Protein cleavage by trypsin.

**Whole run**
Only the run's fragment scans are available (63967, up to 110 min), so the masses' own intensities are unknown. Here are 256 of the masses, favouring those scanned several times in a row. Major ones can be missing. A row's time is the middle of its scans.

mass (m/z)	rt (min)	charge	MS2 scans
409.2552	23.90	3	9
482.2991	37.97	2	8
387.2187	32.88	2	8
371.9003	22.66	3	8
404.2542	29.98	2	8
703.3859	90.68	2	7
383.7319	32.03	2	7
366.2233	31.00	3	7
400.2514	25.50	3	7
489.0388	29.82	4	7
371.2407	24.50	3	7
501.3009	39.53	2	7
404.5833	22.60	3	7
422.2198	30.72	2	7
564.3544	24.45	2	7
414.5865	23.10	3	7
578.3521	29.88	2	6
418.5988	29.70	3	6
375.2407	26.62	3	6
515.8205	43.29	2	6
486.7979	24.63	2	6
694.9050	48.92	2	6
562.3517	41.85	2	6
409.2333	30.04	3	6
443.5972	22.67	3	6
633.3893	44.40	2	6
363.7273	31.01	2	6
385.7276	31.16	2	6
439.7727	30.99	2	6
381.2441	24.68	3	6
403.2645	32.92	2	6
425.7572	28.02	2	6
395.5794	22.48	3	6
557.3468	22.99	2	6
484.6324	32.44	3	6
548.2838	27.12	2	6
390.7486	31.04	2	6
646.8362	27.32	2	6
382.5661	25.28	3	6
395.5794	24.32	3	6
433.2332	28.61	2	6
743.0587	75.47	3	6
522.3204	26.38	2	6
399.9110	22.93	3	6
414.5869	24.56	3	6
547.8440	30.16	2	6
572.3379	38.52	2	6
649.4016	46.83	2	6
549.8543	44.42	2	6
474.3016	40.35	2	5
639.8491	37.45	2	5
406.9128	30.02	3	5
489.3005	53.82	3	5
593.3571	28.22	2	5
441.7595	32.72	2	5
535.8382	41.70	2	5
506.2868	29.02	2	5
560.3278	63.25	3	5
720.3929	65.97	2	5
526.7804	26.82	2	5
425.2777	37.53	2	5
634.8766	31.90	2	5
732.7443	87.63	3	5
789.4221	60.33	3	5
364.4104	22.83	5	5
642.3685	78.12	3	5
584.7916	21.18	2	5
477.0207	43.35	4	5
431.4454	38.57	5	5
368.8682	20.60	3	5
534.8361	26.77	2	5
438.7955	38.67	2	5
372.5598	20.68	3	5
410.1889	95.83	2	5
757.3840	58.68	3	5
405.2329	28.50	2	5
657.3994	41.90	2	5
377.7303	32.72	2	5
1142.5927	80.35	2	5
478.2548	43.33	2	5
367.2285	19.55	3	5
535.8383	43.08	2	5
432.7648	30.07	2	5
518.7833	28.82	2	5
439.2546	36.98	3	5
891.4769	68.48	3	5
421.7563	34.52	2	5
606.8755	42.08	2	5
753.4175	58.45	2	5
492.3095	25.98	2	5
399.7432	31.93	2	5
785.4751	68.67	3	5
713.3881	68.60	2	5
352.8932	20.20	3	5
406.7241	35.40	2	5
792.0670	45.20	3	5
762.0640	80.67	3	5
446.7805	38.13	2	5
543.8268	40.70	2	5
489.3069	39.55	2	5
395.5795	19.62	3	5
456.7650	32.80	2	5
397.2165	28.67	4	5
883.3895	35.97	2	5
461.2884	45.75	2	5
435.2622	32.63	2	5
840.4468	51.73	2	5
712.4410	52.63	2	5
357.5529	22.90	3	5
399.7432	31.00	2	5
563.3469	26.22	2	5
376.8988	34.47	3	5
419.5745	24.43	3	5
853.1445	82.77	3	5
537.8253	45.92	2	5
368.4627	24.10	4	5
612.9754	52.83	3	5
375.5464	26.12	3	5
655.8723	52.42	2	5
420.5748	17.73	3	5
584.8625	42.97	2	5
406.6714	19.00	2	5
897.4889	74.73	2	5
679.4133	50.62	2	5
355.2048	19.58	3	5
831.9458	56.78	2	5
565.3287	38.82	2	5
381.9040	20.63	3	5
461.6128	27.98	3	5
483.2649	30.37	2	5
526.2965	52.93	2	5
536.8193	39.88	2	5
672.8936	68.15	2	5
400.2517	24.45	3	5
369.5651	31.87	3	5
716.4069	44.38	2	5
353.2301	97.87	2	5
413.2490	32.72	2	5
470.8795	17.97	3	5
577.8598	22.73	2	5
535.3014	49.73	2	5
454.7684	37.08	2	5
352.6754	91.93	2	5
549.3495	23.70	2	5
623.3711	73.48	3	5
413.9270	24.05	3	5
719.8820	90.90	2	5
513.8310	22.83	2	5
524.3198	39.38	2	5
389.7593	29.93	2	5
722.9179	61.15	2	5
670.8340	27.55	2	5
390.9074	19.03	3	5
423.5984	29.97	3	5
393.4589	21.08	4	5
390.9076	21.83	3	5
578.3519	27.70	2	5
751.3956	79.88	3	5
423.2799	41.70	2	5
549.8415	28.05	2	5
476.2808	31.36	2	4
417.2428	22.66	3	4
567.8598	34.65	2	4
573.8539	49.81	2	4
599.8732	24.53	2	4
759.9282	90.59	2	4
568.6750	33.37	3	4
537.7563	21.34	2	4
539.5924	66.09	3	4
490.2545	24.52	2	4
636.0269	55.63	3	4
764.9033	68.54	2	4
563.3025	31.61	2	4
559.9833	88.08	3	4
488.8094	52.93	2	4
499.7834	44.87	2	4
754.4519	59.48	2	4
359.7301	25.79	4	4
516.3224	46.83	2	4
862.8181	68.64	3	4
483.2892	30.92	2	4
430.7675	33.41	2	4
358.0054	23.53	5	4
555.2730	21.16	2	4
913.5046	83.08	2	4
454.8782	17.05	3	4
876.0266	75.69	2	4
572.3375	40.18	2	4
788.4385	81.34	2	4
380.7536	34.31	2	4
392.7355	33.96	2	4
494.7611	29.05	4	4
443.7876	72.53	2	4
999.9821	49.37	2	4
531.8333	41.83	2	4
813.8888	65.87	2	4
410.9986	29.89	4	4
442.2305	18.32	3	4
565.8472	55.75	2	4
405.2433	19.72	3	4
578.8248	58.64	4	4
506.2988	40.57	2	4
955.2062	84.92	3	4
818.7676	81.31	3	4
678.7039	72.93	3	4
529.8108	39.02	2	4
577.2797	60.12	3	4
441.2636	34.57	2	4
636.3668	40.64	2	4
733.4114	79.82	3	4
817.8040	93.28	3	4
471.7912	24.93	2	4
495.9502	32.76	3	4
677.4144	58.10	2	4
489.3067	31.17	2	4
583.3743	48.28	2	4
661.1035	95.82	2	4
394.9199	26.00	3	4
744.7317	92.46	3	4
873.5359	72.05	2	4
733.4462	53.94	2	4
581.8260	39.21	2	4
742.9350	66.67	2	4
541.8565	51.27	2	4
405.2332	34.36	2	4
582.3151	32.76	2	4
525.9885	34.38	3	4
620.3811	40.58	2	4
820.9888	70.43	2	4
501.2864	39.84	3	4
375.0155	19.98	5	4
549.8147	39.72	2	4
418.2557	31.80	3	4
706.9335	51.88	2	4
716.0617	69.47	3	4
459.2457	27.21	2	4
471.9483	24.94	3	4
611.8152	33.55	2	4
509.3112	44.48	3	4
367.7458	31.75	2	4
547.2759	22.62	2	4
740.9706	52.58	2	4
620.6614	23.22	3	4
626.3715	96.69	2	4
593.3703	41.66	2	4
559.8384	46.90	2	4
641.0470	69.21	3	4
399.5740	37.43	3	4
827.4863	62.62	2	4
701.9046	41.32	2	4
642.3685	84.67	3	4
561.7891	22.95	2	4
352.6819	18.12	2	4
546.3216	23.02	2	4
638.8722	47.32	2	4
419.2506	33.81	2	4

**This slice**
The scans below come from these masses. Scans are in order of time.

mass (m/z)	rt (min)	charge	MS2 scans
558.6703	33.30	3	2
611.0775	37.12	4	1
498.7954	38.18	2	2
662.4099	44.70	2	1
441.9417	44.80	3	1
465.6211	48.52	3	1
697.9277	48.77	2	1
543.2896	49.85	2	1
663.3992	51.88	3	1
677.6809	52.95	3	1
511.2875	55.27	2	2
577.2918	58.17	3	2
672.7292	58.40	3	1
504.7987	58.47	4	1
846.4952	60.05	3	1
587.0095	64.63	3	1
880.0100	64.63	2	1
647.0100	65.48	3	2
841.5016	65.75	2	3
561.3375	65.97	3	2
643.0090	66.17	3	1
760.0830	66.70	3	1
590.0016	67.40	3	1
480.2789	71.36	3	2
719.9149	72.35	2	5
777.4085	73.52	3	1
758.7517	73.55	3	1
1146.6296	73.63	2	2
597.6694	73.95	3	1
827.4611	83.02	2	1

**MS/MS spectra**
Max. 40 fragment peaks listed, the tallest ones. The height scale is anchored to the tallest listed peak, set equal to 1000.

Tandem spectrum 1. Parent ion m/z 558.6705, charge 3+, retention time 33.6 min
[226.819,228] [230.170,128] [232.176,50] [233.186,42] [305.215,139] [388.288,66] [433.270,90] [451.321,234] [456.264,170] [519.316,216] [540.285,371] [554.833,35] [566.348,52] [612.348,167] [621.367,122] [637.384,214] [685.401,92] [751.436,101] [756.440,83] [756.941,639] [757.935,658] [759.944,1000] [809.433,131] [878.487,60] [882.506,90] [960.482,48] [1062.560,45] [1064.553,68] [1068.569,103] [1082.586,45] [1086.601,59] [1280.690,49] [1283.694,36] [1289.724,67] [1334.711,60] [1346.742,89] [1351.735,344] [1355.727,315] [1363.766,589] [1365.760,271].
Top hit: [+304.2071]-QK[+304.2071]GDADK[+304.2071]
Conf.: 99%
Fragment annotation: 305.215 = tag ion, 433.270 = b1, 451.321 = y1, 519.316 = b4^2+, 554.833 = b5^2+, 566.348 = y2, 612.348 = b6^2+, 621.367 = y6^2+, 637.384 = y3, 809.433 = y5

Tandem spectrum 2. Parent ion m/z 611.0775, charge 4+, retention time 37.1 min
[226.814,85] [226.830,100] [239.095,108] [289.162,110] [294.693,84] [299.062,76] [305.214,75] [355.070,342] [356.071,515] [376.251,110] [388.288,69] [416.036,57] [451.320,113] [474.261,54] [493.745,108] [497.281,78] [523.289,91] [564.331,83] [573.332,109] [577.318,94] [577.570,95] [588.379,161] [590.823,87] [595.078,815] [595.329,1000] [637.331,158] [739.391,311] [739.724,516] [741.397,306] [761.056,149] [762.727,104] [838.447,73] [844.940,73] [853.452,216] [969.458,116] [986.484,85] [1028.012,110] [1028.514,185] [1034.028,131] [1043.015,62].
Top hit: [+304.2071]-AM[+15.9949]NVSEAK[+304.2071]PM[+15.9949]APRENR
Conf.: 90%
Fragment annotation: 289.162 = y2, 305.214 = tag ion, 376.251 = b1, 493.745 = y8^2+, 497.281 = y10^3+, 523.289 = b2, 573.332 = b3-64, 595.078 = parent-64^4+, 595.329 = parent-64^4+ M+1, 637.331 = b3, 844.940 = y12-17^2+, 853.452 = y12^2+, 969.458 = y8-17, 986.484 = y8

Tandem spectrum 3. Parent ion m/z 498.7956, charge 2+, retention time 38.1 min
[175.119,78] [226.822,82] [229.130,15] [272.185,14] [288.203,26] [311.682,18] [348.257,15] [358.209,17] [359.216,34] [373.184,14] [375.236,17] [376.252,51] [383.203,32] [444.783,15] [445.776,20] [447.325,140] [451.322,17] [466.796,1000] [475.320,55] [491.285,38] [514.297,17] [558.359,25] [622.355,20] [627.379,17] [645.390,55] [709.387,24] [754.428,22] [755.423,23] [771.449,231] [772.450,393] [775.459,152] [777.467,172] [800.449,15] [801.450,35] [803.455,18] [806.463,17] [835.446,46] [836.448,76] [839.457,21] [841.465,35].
Top hit: not identified

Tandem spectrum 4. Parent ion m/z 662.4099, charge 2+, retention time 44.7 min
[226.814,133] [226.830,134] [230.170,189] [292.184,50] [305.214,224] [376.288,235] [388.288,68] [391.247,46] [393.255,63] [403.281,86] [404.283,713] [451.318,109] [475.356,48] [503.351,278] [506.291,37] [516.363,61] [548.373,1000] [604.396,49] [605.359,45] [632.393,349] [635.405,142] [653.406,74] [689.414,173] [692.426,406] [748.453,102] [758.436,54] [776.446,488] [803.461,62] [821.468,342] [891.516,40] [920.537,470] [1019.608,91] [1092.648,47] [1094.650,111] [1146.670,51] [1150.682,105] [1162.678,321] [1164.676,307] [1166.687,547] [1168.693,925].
Top hit: [+304.2071]-VVEGSPK[+304.2071]
Conf.: 99%
Fragment annotation: 305.214 = tag ion, 376.288 = a1, 404.283 = b1, 451.318 = y1, 475.356 = a2, 503.351 = b2, 548.373 = y2, 604.396 = a3, 632.393 = b3, 635.405 = y3, 653.406 = parent-18^2+, 689.414 = b4, 692.426 = y4, 748.453 = a5, 758.436 = b5-18, 776.446 = b5, 803.461 = y5-18, 821.468 = y5, 920.537 = y6

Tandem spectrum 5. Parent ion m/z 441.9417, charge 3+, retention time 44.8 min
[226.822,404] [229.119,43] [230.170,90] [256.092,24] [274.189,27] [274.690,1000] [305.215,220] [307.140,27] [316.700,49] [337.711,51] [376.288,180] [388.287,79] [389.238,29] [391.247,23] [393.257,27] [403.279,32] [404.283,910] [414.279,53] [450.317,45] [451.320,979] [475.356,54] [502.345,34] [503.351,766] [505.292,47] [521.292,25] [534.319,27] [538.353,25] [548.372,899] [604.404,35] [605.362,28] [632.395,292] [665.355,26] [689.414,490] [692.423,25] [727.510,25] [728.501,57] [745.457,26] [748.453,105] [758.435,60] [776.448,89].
The same neutral mass as scan 4, in a different charge state and at about the same time. Recurring here: scan 4's b1, b2, b3, b4, b5, y1, y2 and y4.
Top hit: [+304.2071]-VVEGSPK[+304.2071]
Conf.: 99%
Fragment annotation: 229.119 = VE internal, 274.690 = y2^2+, 305.215 = tag ion, 337.711 = y4-18^2+, 376.288 = a1, 404.283 = b1, 451.320 = y1, 475.356 = a2, 503.351 = b2, 548.372 = y2, 604.404 = a3, 632.395 = b3, 689.414 = b4, 692.423 = y4, 748.453 = a5, 758.435 = b5-18, 776.448 = b5

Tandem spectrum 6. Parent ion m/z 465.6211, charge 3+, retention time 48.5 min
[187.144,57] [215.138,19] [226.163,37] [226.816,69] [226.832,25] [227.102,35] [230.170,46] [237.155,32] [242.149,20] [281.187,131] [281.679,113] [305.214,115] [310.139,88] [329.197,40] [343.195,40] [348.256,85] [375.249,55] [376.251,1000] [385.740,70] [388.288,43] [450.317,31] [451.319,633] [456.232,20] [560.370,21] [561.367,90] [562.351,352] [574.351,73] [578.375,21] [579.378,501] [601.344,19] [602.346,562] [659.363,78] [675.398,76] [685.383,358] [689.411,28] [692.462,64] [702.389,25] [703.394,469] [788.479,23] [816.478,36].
Top hit: [+304.2071]-APETLQK[+304.2071]
Conf.: 98%
Fragment annotation: 187.144 = TL-28 internal, 215.138 = TL internal, 226.163 = y1^2+, 227.102 = PE internal, 242.149 = LQ internal, 281.679 = y2-17^2+, 305.214 = tag ion, 343.195 = TLQ internal, 348.256 = a1, 376.251 = b1, 451.319 = y1, 561.367 = y2-18, 562.351 = y2-17, 574.351 = a3, 579.378 = y2, 602.346 = b3, 675.398 = a4, 685.383 = b4-18, 692.462 = y3, 703.394 = b4, 788.479 = a5, 816.478 = b5

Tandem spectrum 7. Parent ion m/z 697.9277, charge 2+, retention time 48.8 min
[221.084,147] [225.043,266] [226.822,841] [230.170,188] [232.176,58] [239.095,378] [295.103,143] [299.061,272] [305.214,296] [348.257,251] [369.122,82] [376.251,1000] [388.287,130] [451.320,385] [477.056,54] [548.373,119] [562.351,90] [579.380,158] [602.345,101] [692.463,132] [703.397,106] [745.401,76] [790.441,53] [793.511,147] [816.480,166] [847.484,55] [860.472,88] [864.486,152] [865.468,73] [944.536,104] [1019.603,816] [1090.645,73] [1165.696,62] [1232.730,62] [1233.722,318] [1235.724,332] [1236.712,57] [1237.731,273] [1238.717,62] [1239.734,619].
Same neutral mass as scan 6, in a different charge state and at about the same time. Shared peaks include scan 6's b1, b3, b4, b5, y1, y2 and y3.
Top hit: [+304.2071]-APETLQK[+304.2071]
Conf.: 99%
Fragment annotation: 305.214 = tag ion, 348.257 = a1, 376.251 = b1, 451.320 = y1, 562.351 = y2-17, 579.380 = y2, 602.345 = b3, 692.463 = y3, 703.397 = b4, 793.511 = y4, 816.480 = b5, 944.536 = b6, 1019.603 = y6

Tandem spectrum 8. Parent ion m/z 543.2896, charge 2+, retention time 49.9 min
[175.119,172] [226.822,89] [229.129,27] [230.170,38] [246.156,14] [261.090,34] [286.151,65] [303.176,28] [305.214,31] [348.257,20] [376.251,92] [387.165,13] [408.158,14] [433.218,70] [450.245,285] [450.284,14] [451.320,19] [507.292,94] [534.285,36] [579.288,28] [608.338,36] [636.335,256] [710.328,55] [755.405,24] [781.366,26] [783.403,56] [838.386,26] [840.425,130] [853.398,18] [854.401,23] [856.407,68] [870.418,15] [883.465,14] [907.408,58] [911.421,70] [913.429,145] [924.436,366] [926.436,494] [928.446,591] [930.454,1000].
Top hit: [+304.2071]-AMEFGAR
Conf.: 99%
Fragment annotation: 175.119 = y1, 229.129 = y2-17, 246.156 = y2, 286.151 = y3-17, 303.176 = y3, 305.214 = tag ion, 348.257 = a1, 376.251 = b1, 408.158 = MEF internal, 433.218 = y4-17, 450.245 = y4, 507.292 = b2, 534.285 = parent-18^2+, 579.288 = y5, 608.338 = a3, 636.335 = b3, 710.328 = y6, 755.405 = a4, 783.403 = b4, 840.425 = b5

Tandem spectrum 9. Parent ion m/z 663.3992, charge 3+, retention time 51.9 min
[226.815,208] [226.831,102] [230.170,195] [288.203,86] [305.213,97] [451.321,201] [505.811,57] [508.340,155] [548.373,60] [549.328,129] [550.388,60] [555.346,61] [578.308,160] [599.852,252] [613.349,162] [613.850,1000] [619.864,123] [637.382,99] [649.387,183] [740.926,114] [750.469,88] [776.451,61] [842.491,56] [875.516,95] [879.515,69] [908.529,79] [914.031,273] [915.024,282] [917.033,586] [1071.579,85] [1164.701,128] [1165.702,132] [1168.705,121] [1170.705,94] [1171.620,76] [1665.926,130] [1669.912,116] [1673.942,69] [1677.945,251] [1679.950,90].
Top hit: [+304.2071]-TGDK[+304.2071]VELEGK[+304.2071]
Conf.: 99%
Fragment annotation: 305.213 = tag ion, 451.321 = y1, 505.811 = b4^2+, 508.340 = y2, 555.346 = b5^2+, 578.308 = b3, 619.864 = b6^2+, 637.382 = y3, 740.926 = b8^2+, 750.469 = y4, 879.515 = y5

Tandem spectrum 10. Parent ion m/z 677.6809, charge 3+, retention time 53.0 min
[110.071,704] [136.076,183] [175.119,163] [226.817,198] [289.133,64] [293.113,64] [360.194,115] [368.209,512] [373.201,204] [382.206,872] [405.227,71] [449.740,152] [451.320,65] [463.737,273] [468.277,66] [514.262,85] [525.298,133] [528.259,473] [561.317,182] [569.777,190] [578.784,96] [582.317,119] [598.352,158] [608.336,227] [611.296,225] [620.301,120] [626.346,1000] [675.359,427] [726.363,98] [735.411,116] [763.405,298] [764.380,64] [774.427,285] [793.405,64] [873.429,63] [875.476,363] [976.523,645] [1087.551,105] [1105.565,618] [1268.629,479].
Top hit: [+304.2071]-YGTHYETTVNGVVMR
Conf.: 99%
Fragment annotation: 110.071 = imm. H, 136.076 = imm. Y, 175.119 = y1, 289.133 = y2-17, 293.113 = YE internal, 373.201 = b4-18^2+, 382.206 = b4^2+, 405.227 = y3, 463.737 = b5^2+, 468.277 = b1, 525.298 = b2, 528.259 = b6^2+, 561.317 = y5, 569.777 = b7-18^2+, 578.784 = b7^2+, 598.352 = a3, 608.336 = b3-18, 620.301 = b8-18^2+, 626.346 = b3, 675.359 = y6, 735.411 = a4, 763.405 = b4, 764.380 = b11^2+, 774.427 = y7, 875.476 = y8, 976.523 = y9, 1087.551 = y10-18, 1105.565 = y10, 1268.629 = y11

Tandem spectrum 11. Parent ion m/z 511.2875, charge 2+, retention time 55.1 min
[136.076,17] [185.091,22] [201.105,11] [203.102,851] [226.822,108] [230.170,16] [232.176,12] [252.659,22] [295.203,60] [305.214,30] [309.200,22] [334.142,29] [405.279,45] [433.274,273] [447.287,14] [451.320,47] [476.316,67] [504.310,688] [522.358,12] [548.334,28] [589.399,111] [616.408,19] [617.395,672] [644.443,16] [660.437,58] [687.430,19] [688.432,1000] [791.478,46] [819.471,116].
Top hit: [+304.2071]-QAIAMPS
Conf.: 75%
Fragment annotation: 185.091 = y2-18, 203.102 = y2, 305.214 = tag ion, 334.142 = y3, 405.279 = a1, 433.274 = b1, 476.316 = a2, 504.310 = b2, 589.399 = a3, 617.395 = b3, 660.437 = a4, 688.432 = b4, 791.478 = a5, 819.471 = b5

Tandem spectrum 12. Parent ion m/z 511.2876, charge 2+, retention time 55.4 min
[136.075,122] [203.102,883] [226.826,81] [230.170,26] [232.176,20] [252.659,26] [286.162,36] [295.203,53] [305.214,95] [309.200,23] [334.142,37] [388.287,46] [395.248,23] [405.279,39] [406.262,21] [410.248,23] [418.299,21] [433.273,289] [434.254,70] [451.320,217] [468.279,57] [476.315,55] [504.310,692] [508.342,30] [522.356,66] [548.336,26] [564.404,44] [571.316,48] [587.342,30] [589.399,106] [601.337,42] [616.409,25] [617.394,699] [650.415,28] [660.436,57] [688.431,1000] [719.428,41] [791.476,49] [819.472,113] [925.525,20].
Top hit: [+304.2071]-QAIAMPS
Conf.: 60%
Fragment annotation: 203.102 = y2, 305.214 = tag ion, 334.142 = y3, 405.279 = a1, 433.273 = b1, 476.315 = a2, 504.310 = b2, 589.399 = a3, 617.394 = b3, 660.436 = a4, 688.431 = b4, 791.476 = a5, 819.472 = b5

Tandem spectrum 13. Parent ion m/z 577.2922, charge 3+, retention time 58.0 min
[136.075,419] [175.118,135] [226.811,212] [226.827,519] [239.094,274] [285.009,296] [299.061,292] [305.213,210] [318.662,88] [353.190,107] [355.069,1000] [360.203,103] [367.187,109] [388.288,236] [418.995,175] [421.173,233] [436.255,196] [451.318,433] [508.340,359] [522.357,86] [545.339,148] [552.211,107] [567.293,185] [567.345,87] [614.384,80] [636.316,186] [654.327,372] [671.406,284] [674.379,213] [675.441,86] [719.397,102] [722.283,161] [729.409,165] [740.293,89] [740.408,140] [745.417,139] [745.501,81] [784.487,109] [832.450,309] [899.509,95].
Top hit: [+304.2071]-MMSPM[+15.9949]SAEATVVR
Conf.: 99%
Fragment annotation: 175.118 = y1, 305.213 = tag ion, 436.255 = b1, 545.339 = y5, 567.293 = b2, 636.316 = b3-18, 654.327 = b3, 674.379 = y6, 745.417 = y7, 832.450 = y8

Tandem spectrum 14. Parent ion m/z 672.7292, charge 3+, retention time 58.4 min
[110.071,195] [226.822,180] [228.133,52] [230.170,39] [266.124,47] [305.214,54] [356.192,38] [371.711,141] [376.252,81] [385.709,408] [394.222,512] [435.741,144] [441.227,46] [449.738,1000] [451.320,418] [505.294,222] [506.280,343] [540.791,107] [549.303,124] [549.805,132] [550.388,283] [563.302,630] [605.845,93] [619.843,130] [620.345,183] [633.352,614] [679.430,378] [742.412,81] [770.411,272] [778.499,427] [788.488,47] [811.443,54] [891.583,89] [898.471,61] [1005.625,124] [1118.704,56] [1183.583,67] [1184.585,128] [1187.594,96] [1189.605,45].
Top hit: [+304.2071]-AEQHQLNIVEVK[+304.2071]
Conf.: 99%
Fragment annotation: 110.071 = imm. H, 228.133 = LN internal, 266.124 = QH internal, 305.214 = tag ion, 356.192 = QLN internal, 376.252 = b1, 385.709 = b4^2+, 441.227 = b5-17^2+, 449.738 = b5^2+, 451.320 = y1, 505.294 = b2, 506.280 = b6^2+, 550.388 = y2, 563.302 = b7^2+, 619.843 = b8^2+, 620.345 = b8^2+ M+1, 633.352 = b3, 679.430 = y3, 742.412 = a4, 770.411 = b4, 778.499 = y4, 891.583 = y5, 898.471 = b5, 1005.625 = y6, 1118.704 = y7

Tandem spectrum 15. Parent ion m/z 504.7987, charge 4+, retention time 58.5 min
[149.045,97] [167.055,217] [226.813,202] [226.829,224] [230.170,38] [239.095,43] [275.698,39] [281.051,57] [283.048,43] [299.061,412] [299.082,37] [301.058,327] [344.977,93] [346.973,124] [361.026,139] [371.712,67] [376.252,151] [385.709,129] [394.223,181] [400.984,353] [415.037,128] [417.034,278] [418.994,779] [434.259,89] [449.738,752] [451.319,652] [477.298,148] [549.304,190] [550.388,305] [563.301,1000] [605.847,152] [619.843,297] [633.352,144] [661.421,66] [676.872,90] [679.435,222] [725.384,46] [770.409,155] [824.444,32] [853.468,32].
The same neutral mass as scan 14, in a different charge state and at about the same time. Recurring here: scan 14's b4, b4^2+, b5^2+, b7^2+, b8^2+, y1, y2 and y3.
Top hit: [+304.2071]-AEQHQLNIVEVK[+304.2071]
Conf.: 99%
Fragment annotation: 275.698 = y2^2+, 376.252 = b1, 385.709 = b4^2+, 449.738 = b5^2+, 451.319 = y1, 477.298 = a2, 550.388 = y2, 563.301 = b7^2+, 619.843 = b8^2+, 633.352 = b3, 661.421 = y3-18, 679.435 = y3, 725.384 = b10-17^2+, 770.409 = b4

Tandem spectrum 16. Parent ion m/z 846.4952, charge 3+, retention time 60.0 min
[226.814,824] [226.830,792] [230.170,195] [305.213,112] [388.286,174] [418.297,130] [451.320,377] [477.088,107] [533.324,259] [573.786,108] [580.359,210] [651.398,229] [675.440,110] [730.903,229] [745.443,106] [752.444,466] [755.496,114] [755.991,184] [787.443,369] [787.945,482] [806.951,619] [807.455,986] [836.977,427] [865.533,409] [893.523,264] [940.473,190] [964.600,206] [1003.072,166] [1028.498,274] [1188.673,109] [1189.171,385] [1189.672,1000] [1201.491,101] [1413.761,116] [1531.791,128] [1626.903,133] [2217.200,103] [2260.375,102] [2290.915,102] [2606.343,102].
Top hit: [+304.2071]-IDGGHEDK[+304.2071]IVITAEK[+304.2071]
Conf.: 99%
Fragment annotation: 305.213 = tag ion, 418.297 = b1, 451.320 = y1, 533.324 = b2, 580.359 = y2, 651.398 = y3, 730.903 = b8^2+, 752.444 = y4, 755.496 = y8^2+, 755.991 = y8^2+ M+1, 787.443 = b9^2+, 787.945 = b9^2+ M+1, 836.977 = b10^2+, 865.533 = y5, 893.523 = b11^2+, 964.600 = y6, 1003.072 = y13^2+, 1028.498 = b7

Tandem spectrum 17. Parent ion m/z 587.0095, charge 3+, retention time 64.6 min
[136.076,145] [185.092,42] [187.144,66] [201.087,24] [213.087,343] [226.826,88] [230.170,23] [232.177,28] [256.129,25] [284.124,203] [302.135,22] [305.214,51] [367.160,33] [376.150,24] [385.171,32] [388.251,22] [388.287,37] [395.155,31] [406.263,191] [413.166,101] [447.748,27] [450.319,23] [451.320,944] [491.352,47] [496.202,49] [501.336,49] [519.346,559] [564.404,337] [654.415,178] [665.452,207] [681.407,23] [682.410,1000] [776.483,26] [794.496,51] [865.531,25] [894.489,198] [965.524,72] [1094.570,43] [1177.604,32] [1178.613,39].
Top hit: [+304.2071]-TLYPDAETIK[+304.2071]
Conf.: 99%
Fragment annotation: 136.076 = imm. Y, 185.092 = PD-28 internal, 201.087 = AE internal, 213.087 = PD internal, 284.124 = PDA internal, 302.135 = AET internal, 305.214 = tag ion, 376.150 = YPD internal, 406.263 = b1, 413.166 = PDAE internal, 451.320 = y1, 491.352 = a2, 501.336 = b2-18, 519.346 = b2, 564.404 = y2, 654.415 = a3, 665.452 = y3, 682.410 = b3, 776.483 = y4-18, 794.496 = y4, 865.531 = y5, 894.489 = b5, 965.524 = b6, 1094.570 = b7, 1177.604 = b8-18, 1178.613 = b8-18 M+1

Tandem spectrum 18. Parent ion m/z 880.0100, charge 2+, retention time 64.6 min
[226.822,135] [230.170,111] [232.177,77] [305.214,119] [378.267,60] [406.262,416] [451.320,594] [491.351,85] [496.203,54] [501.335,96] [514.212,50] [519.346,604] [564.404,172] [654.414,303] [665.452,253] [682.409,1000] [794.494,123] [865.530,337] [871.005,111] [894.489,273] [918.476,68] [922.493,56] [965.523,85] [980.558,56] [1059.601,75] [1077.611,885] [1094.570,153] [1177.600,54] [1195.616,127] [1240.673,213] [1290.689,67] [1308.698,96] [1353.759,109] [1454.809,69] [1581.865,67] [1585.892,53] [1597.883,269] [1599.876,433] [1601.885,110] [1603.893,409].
Same neutral mass as scan 17, at another charge and at about the same time. The peaks in common include scan 17's b5, b6, b7, y1, y2, y3, y4 and y5.
Top hit: [+304.2071]-TLYPDAETIK[+304.2071]
Conf.: 99%
Fragment annotation: 305.214 = tag ion, 378.267 = a1, 406.262 = b1, 451.320 = y1, 491.351 = a2, 501.335 = b2-18, 514.212 = PDAET internal, 519.346 = b2, 564.404 = y2, 654.414 = a3, 665.452 = y3, 682.409 = b3, 794.494 = y4, 865.530 = y5, 871.005 = parent-18^2+, 894.489 = b5, 965.523 = b6, 980.558 = y6, 1059.601 = y7-18, 1077.611 = y7, 1094.570 = b7, 1177.600 = b8-18, 1195.616 = b8, 1240.673 = y8, 1290.689 = b9-18, 1308.698 = b9, 1353.759 = y9

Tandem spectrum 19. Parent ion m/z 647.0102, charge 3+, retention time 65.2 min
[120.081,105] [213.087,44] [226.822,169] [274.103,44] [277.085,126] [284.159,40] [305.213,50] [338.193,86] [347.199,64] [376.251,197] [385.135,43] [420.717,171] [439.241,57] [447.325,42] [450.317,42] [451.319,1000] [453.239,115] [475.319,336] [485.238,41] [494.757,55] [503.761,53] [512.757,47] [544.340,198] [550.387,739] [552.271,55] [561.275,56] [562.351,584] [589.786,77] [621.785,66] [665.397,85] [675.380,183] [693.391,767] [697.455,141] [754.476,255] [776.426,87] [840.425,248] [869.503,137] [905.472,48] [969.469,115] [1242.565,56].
Top hit: [+304.2071]-AVSMM[+15.9949]ETDGFVK[+304.2071]
Conf.: 99%
Fragment annotation: 120.081 = imm. F, 274.103 = TDG internal, 277.085 = M[+15.9949]E internal, 305.213 = tag ion, 376.251 = b1, 447.325 = a2, 451.319 = y1, 475.319 = b2, 544.340 = b3-18, 550.387 = y2, 562.351 = b3, 665.397 = a4, 675.380 = b4-18, 693.391 = b4, 697.455 = y3, 754.476 = y4, 776.426 = b5-64, 840.425 = b5, 869.503 = y5, 905.472 = b6-64, 969.469 = b6, 1242.565 = b9

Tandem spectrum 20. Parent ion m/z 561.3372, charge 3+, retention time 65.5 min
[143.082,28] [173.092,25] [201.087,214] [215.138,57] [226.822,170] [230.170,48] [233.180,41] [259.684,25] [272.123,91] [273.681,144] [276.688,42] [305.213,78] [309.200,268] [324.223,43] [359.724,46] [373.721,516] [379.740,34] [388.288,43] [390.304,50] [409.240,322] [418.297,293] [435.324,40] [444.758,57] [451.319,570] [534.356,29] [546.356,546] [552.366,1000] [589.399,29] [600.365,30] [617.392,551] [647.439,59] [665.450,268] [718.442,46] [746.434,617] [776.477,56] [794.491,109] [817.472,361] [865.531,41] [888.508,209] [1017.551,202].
Top hit: [+304.2071]-LQAEAAELTK[+304.2071]
Conf.: 99%
Fragment annotation: 143.082 = AA internal, 173.092 = AE-28 internal, 201.087 = AE internal, 215.138 = LT internal, 272.123 = AEA internal, 276.688 = y2^2+, 305.213 = tag ion, 324.223 = y3-18^2+, 390.304 = a1, 418.297 = b1, 451.319 = y1, 534.356 = y2-18, 546.356 = b2, 552.366 = y2, 589.399 = a3, 600.365 = b3-17, 617.392 = b3, 647.439 = y3-18, 665.450 = y3, 718.442 = a4, 746.434 = b4, 776.477 = y4-18, 794.491 = y4, 817.472 = b5, 865.531 = y5, 888.508 = b6, 1017.551 = b7

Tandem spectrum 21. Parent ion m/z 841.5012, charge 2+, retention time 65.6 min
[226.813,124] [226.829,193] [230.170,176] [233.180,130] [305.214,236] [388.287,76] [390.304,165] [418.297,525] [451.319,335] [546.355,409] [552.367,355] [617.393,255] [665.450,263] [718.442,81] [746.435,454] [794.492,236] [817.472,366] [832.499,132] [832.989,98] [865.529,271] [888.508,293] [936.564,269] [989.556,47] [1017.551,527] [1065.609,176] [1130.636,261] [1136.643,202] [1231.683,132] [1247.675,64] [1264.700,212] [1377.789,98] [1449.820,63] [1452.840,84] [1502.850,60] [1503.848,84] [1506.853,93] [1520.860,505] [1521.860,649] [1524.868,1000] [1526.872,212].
The same neutral mass as scan 20, at another charge and at about the same time. The peaks in common include scan 20's b5, b6, b7, y1, y2, y3, y4 and y5.
Top hit: [+304.2071]-LQAEAAELTK[+304.2071]
Conf.: 99%
Fragment annotation: 305.214 = tag ion, 390.304 = a1, 418.297 = b1, 451.319 = y1, 546.355 = b2, 552.367 = y2, 617.393 = b3, 665.450 = y3, 718.442 = a4, 746.435 = b4, 794.492 = y4, 817.472 = b5, 832.499 = parent-18^2+, 832.989 = parent-17^2+, 865.529 = y5, 888.508 = b6, 936.564 = y6, 989.556 = a7, 1017.551 = b7, 1065.609 = y7, 1130.636 = b8, 1136.643 = y8, 1231.683 = b9, 1247.675 = y9-17, 1264.700 = y9

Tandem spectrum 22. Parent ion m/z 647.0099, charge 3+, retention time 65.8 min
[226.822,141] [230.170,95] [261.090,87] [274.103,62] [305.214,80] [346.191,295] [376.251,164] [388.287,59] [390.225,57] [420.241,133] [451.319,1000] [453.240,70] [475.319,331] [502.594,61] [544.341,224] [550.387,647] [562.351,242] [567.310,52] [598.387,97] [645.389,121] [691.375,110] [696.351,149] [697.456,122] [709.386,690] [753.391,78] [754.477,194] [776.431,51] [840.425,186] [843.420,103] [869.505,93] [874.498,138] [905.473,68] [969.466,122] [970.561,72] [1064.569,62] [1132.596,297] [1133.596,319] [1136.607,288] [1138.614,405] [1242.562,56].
The same precursor as scan 19. A modification may sit on another residue here, which would move the fragments between the two sites. The peaks in common include scan 19's b5, b6, b9, y1, y2, y3, y4 and y5.
Top hit: [+304.2071]-AVSM[+15.9949]METDGFVK[+304.2071]
Conf.: 99%
Fragment annotation: 261.090 = ME internal, 274.103 = TDG internal, 305.214 = tag ion, 376.251 = b1, 451.319 = y1, 475.319 = b2, 544.341 = b3-18, 550.387 = y2, 562.351 = b3, 645.389 = b4-64, 691.375 = b4-18, 697.456 = y3, 709.386 = b4, 754.477 = y4, 776.431 = b5-64, 840.425 = b5, 869.505 = y5, 905.473 = b6-64, 969.466 = b6, 1242.562 = b9

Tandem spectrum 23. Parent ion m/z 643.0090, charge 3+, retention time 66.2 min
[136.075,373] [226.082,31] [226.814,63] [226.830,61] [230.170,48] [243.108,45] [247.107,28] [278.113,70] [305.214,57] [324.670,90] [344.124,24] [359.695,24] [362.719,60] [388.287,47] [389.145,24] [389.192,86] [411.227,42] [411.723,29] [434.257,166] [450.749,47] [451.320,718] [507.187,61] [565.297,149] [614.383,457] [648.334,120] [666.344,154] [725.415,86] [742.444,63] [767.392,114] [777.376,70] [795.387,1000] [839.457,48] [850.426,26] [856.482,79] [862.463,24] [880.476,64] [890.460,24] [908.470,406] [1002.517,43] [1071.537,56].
Top hit: [+304.2071]-EMTEIYNQYK[+304.2071]
Conf.: 99%
Fragment annotation: 136.075 = imm. Y, 243.108 = NQ internal, 278.113 = YN internal, 305.214 = tag ion, 434.257 = b1, 451.320 = y1, 565.297 = b2, 614.383 = y2, 648.334 = b3-18, 666.344 = b3, 725.415 = y3-17, 742.444 = y3, 767.392 = a4, 777.376 = b4-18, 795.387 = b4, 839.457 = y4-17, 856.482 = y4, 880.476 = a5, 890.460 = b5-18, 908.470 = b5, 1002.517 = y5-17, 1071.537 = b6

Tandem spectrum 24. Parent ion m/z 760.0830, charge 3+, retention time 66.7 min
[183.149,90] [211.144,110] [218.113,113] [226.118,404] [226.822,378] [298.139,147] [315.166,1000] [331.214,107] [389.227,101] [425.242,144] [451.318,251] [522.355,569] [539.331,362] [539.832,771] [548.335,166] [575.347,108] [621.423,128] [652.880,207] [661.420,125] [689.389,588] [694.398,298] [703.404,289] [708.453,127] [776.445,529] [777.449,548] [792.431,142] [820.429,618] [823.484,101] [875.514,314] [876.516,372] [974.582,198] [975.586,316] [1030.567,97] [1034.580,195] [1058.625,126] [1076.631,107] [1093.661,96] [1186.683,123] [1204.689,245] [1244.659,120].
Top hit: [+304.2071]-GAAAGGMPLVDPNDSVAK[+304.2071]
Conf.: 99%
Fragment annotation: 451.318 = y1, 522.355 = y2, 575.347 = b4, 621.423 = y3, 689.389 = b6, 708.453 = y4, 792.431 = a7, 820.429 = b7, 823.484 = y5, 1030.567 = b9, 1034.580 = y7, 1244.659 = b11

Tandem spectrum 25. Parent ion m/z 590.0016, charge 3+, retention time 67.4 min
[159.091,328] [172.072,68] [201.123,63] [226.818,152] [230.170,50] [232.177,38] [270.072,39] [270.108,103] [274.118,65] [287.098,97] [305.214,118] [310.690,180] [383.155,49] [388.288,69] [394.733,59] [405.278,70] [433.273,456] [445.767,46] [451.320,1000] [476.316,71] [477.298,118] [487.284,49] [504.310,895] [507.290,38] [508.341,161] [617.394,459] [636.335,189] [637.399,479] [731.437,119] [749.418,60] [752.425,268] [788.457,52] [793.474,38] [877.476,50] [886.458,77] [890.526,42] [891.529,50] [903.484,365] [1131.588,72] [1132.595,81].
Top hit: [+304.2071]-QAINGDLDWK[+304.2071]
Conf.: 99%
Fragment annotation: 159.091 = imm. W, 172.072 = NG internal, 287.098 = NGD internal, 305.214 = tag ion, 310.690 = y2-17^2+, 405.278 = a1, 433.273 = b1, 451.320 = y1, 476.316 = a2, 487.284 = b2-17, 504.310 = b2, 617.394 = b3, 637.399 = y2, 731.437 = b4, 752.425 = y3, 788.457 = b5, 886.458 = b6-17, 903.484 = b6, 1131.588 = b8, 1132.595 = b8 M+1

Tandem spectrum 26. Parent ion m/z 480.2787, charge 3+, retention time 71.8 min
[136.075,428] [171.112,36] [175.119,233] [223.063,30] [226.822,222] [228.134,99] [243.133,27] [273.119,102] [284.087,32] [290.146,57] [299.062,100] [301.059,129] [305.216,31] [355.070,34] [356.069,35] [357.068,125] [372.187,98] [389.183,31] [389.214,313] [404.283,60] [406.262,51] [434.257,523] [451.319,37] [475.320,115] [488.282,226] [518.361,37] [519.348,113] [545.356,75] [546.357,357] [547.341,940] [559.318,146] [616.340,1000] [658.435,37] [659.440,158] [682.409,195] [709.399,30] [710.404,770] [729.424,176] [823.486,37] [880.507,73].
Top hit: [+304.2071]-ELYLGAVVDR
Conf.: 99%
Fragment annotation: 136.075 = imm. Y, 171.112 = LG internal, 175.119 = y1, 228.134 = GAV internal, 273.119 = y2-17, 290.146 = y2, 305.216 = tag ion, 372.187 = y3-17, 389.214 = y3, 406.262 = a1, 434.257 = b1, 488.282 = y4, 519.348 = a2, 547.341 = b2, 559.318 = y5, 616.340 = y6, 682.409 = a3, 710.404 = b3, 729.424 = y7, 823.486 = b4, 880.507 = b5

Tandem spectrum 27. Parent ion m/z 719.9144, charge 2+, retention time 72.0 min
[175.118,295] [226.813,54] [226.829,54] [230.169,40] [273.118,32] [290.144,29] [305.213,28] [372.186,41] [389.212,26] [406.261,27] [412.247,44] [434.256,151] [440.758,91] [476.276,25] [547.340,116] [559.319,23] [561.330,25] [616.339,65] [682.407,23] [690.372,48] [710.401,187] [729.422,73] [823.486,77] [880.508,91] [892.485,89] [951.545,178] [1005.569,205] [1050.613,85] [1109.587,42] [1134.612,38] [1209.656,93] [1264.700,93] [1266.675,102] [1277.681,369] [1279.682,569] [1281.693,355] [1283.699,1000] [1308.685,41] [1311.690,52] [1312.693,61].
Same neutral mass as scan 26, in a different charge state and at about the same time. Recurring here: that scan's b4, b5, y1, y2, y3, y5, y6 and y7.
Top hit: [+304.2071]-ELYLGAVVDR
Conf.: 99%
Fragment annotation: 175.118 = y1, 273.118 = y2-17, 290.144 = y2, 305.213 = tag ion, 372.186 = y3-17, 389.212 = y3, 406.261 = a1, 434.256 = b1, 547.340 = b2, 559.319 = y5, 616.339 = y6, 682.407 = a3, 710.401 = b3, 729.422 = y7, 823.486 = b4, 880.508 = b5, 892.485 = y8, 951.545 = b6, 1005.569 = y9, 1050.613 = b7, 1264.700 = b9

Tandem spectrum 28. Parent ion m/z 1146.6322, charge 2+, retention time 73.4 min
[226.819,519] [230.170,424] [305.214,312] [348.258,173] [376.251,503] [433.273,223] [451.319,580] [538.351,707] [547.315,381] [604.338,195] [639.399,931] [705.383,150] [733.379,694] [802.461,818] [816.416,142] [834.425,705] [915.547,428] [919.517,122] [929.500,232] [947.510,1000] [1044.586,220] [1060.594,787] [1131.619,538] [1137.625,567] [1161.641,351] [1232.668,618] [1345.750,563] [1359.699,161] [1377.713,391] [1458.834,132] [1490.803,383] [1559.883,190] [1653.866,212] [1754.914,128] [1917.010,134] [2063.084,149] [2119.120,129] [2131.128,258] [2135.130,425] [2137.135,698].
Top hit: [+304.2071]-AGNGETILTSELYTSK[+304.2071]
Conf.: 99%
Fragment annotation: 305.214 = tag ion, 348.258 = a1, 376.251 = b1, 433.273 = b2, 451.319 = y1, 538.351 = y2, 547.315 = b3, 604.338 = b4, 639.399 = y3, 705.383 = a5, 733.379 = b5, 802.461 = y4, 816.416 = b6-18, 834.425 = b6, 915.547 = y5, 919.517 = a7, 929.500 = b7-18, 947.510 = b7, 1044.586 = y6, 1060.594 = b8, 1131.619 = y7, 1137.625 = parent-18^2+, 1161.641 = b9, 1232.668 = y8, 1345.750 = y9, 1359.699 = b11-18, 1377.713 = b11, 1458.834 = y10, 1490.803 = b12, 1559.883 = y11, 1653.866 = b13, 1754.914 = b14, 1917.010 = y15

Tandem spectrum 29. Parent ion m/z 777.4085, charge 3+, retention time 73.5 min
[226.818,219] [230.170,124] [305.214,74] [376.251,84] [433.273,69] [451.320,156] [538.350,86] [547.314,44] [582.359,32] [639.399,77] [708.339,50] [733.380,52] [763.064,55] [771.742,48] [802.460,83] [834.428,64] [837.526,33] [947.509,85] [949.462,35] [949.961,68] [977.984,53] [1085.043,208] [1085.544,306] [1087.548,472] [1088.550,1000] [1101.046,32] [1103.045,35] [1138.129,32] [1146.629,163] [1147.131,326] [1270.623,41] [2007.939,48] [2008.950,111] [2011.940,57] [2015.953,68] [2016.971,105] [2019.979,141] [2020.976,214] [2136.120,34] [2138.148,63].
Compared with scan 28, the neutral mass is about 37.95 Da heavier. The peaks in common include scan 28's b3, b5, b6, b7, y1, y2, y3 and y4. Shifted by that mass: scan 28's y8 to 1270.623.
Top hit: [+304.2071]-AGNGETILTSELYTSK[+304.2071], carrying a potassium ion in place of a proton (+37.956 Da) at an undetermined site
Conf.: 90%
Fragment annotation: 305.214 = tag ion, 376.251 = b1, 433.273 = b2, 451.320 = y1, 538.350 = y2, 547.314 = b3, 639.399 = y3, 733.380 = b5, 771.742 = parent-17^3+, 802.460 = y4, 834.428 = b6, 947.509 = b7, 977.984 = y15^2+, 1270.623 = y8

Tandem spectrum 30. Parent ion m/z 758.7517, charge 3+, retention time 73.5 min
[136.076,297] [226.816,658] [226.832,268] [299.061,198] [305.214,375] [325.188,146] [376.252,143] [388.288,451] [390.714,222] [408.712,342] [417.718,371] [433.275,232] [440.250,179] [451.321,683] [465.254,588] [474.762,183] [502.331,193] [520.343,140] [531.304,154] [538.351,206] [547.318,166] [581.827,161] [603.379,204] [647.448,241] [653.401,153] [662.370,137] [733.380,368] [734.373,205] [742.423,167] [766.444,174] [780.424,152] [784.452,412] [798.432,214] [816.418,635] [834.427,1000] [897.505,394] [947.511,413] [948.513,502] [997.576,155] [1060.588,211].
Against scan 28, this peptide measures about 18.02 Da lighter. Shared peaks include that scan's b2, b3, b5, b6, b7, b8, y1 and y2. Shifted by that mass: scan 28's y4 to 784.452.
Top hit: [+304.2071]-AGNGETILTSELYT[-18.0106]SK[+304.2071]
Conf.: 55%
Close rivals: [+304.2071]-AGNGETILTSELYTS[-18.0106]K[+304.2071] - 35%
Fragment annotation (first sequence): 136.076 = imm. Y, 305.214 = tag ion, 376.252 = b1, 433.275 = b2, 451.321 = y1, 520.343 = y2-18, 538.351 = y2, 547.318 = b3, 603.379 = y3-18, 733.380 = b5, 766.444 = y4-18, 784.452 = y4, 816.418 = b6-18, 834.427 = b6, 947.511 = b7, 1060.588 = b8

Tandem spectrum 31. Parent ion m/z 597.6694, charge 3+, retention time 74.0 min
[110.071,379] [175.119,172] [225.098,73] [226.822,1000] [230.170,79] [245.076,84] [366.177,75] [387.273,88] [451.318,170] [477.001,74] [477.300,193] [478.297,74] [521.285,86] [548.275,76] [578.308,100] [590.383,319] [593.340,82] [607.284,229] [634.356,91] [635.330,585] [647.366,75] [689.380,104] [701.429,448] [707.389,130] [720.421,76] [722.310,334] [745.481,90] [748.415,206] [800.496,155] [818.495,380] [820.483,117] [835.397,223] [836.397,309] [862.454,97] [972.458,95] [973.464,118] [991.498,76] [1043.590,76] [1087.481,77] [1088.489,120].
Top hit: [+304.2071]-SEGGLNEVSNILVR
Conf.: 99%
Fragment annotation: 175.119 = y1, 387.273 = y3, 521.285 = b2, 578.308 = b3, 635.330 = b4, 701.429 = y6, 720.421 = a5, 748.415 = b5, 800.496 = y7, 862.454 = b6, 991.498 = b7, 1043.590 = y9

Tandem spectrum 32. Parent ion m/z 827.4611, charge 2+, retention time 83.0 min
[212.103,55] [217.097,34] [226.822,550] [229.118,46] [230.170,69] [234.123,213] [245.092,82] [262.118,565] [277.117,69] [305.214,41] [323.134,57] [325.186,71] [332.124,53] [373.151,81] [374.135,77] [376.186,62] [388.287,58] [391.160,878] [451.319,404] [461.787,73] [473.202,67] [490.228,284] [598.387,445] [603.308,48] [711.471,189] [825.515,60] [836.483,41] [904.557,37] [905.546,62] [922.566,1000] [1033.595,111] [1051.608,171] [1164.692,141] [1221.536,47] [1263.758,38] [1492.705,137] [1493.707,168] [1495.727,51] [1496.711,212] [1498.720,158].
Top hit: NFEVIEPNLFK[+304.2071]
Conf.: 99%
Fragment annotation: 212.103 = PN internal, 229.118 = EV internal, 234.123 = a2, 245.092 = b2-17, 262.118 = b2, 277.117 = FE internal, 305.214 = tag ion, 325.186 = PNL internal, 373.151 = b3-18, 374.135 = b3-17, 376.186 = FEV internal, 391.160 = b3, 451.319 = y1, 461.787 = y5^2+, 473.202 = b4-17, 490.228 = b4, 598.387 = y2, 603.308 = b5, 711.471 = y3, 825.515 = y4, 905.546 = y5-17, 922.566 = y5, 1033.595 = y6-18, 1051.608 = y6, 1164.692 = y7, 1263.758 = y8

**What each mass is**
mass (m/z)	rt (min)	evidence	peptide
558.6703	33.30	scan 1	[+304.2071]-QK[+304.2071]GDADK[+304.2071]
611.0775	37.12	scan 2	[+304.2071]-AM[+15.9949]NVSEAK[+304.2071]PM[+15.9949]APRENR
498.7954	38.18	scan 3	unlabelled
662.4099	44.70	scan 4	[+304.2071]-VVEGSPK[+304.2071]
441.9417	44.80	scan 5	[+304.2071]-VVEGSPK[+304.2071]
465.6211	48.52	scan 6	[+304.2071]-APETLQK[+304.2071]
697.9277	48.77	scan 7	[+304.2071]-APETLQK[+304.2071]
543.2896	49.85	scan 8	[+304.2071]-AMEFGAR
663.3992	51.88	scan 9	[+304.2071]-TGDK[+304.2071]VELEGK[+304.2071]
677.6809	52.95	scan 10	[+304.2071]-YGTHYETTVNGVVMR
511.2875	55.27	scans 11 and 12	[+304.2071]-QAIAMPS (uncertain)
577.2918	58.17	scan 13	[+304.2071]-MMSPM[+15.9949]SAEATVVR
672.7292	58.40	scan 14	[+304.2071]-AEQHQLNIVEVK[+304.2071]
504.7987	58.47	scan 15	[+304.2071]-AEQHQLNIVEVK[+304.2071]
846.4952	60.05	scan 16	[+304.2071]-IDGGHEDK[+304.2071]IVITAEK[+304.2071]
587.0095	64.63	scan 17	[+304.2071]-TLYPDAETIK[+304.2071]
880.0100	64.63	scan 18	[+304.2071]-TLYPDAETIK[+304.2071]
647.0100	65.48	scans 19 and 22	[+304.2071]-AVSMM[+15.9949]ETDGFVK[+304.2071]
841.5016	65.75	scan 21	[+304.2071]-LQAEAAELTK[+304.2071]
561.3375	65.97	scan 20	[+304.2071]-LQAEAAELTK[+304.2071]
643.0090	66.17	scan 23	[+304.2071]-EMTEIYNQYK[+304.2071]
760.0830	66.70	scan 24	[+304.2071]-GAAAGGMPLVDPNDSVAK[+304.2071]
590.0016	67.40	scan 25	[+304.2071]-QAINGDLDWK[+304.2071]
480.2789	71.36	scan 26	[+304.2071]-ELYLGAVVDR
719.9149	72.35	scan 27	[+304.2071]-ELYLGAVVDR
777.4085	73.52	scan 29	[+304.2071]-AGNGETILTSELYTSK[+304.2071] with a potassium ion in place of a proton (+37.956 Da) (unlocalised)
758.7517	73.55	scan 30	[+304.2071]-AGNGETILTSELYT[-18.0106]SK[+304.2071] (site uncertain)
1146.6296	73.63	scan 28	[+304.2071]-AGNGETILTSELYTSK[+304.2071]
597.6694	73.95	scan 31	[+304.2071]-SEGGLNEVSNILVR
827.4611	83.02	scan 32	NFEVIEPNLFK[+304.2071]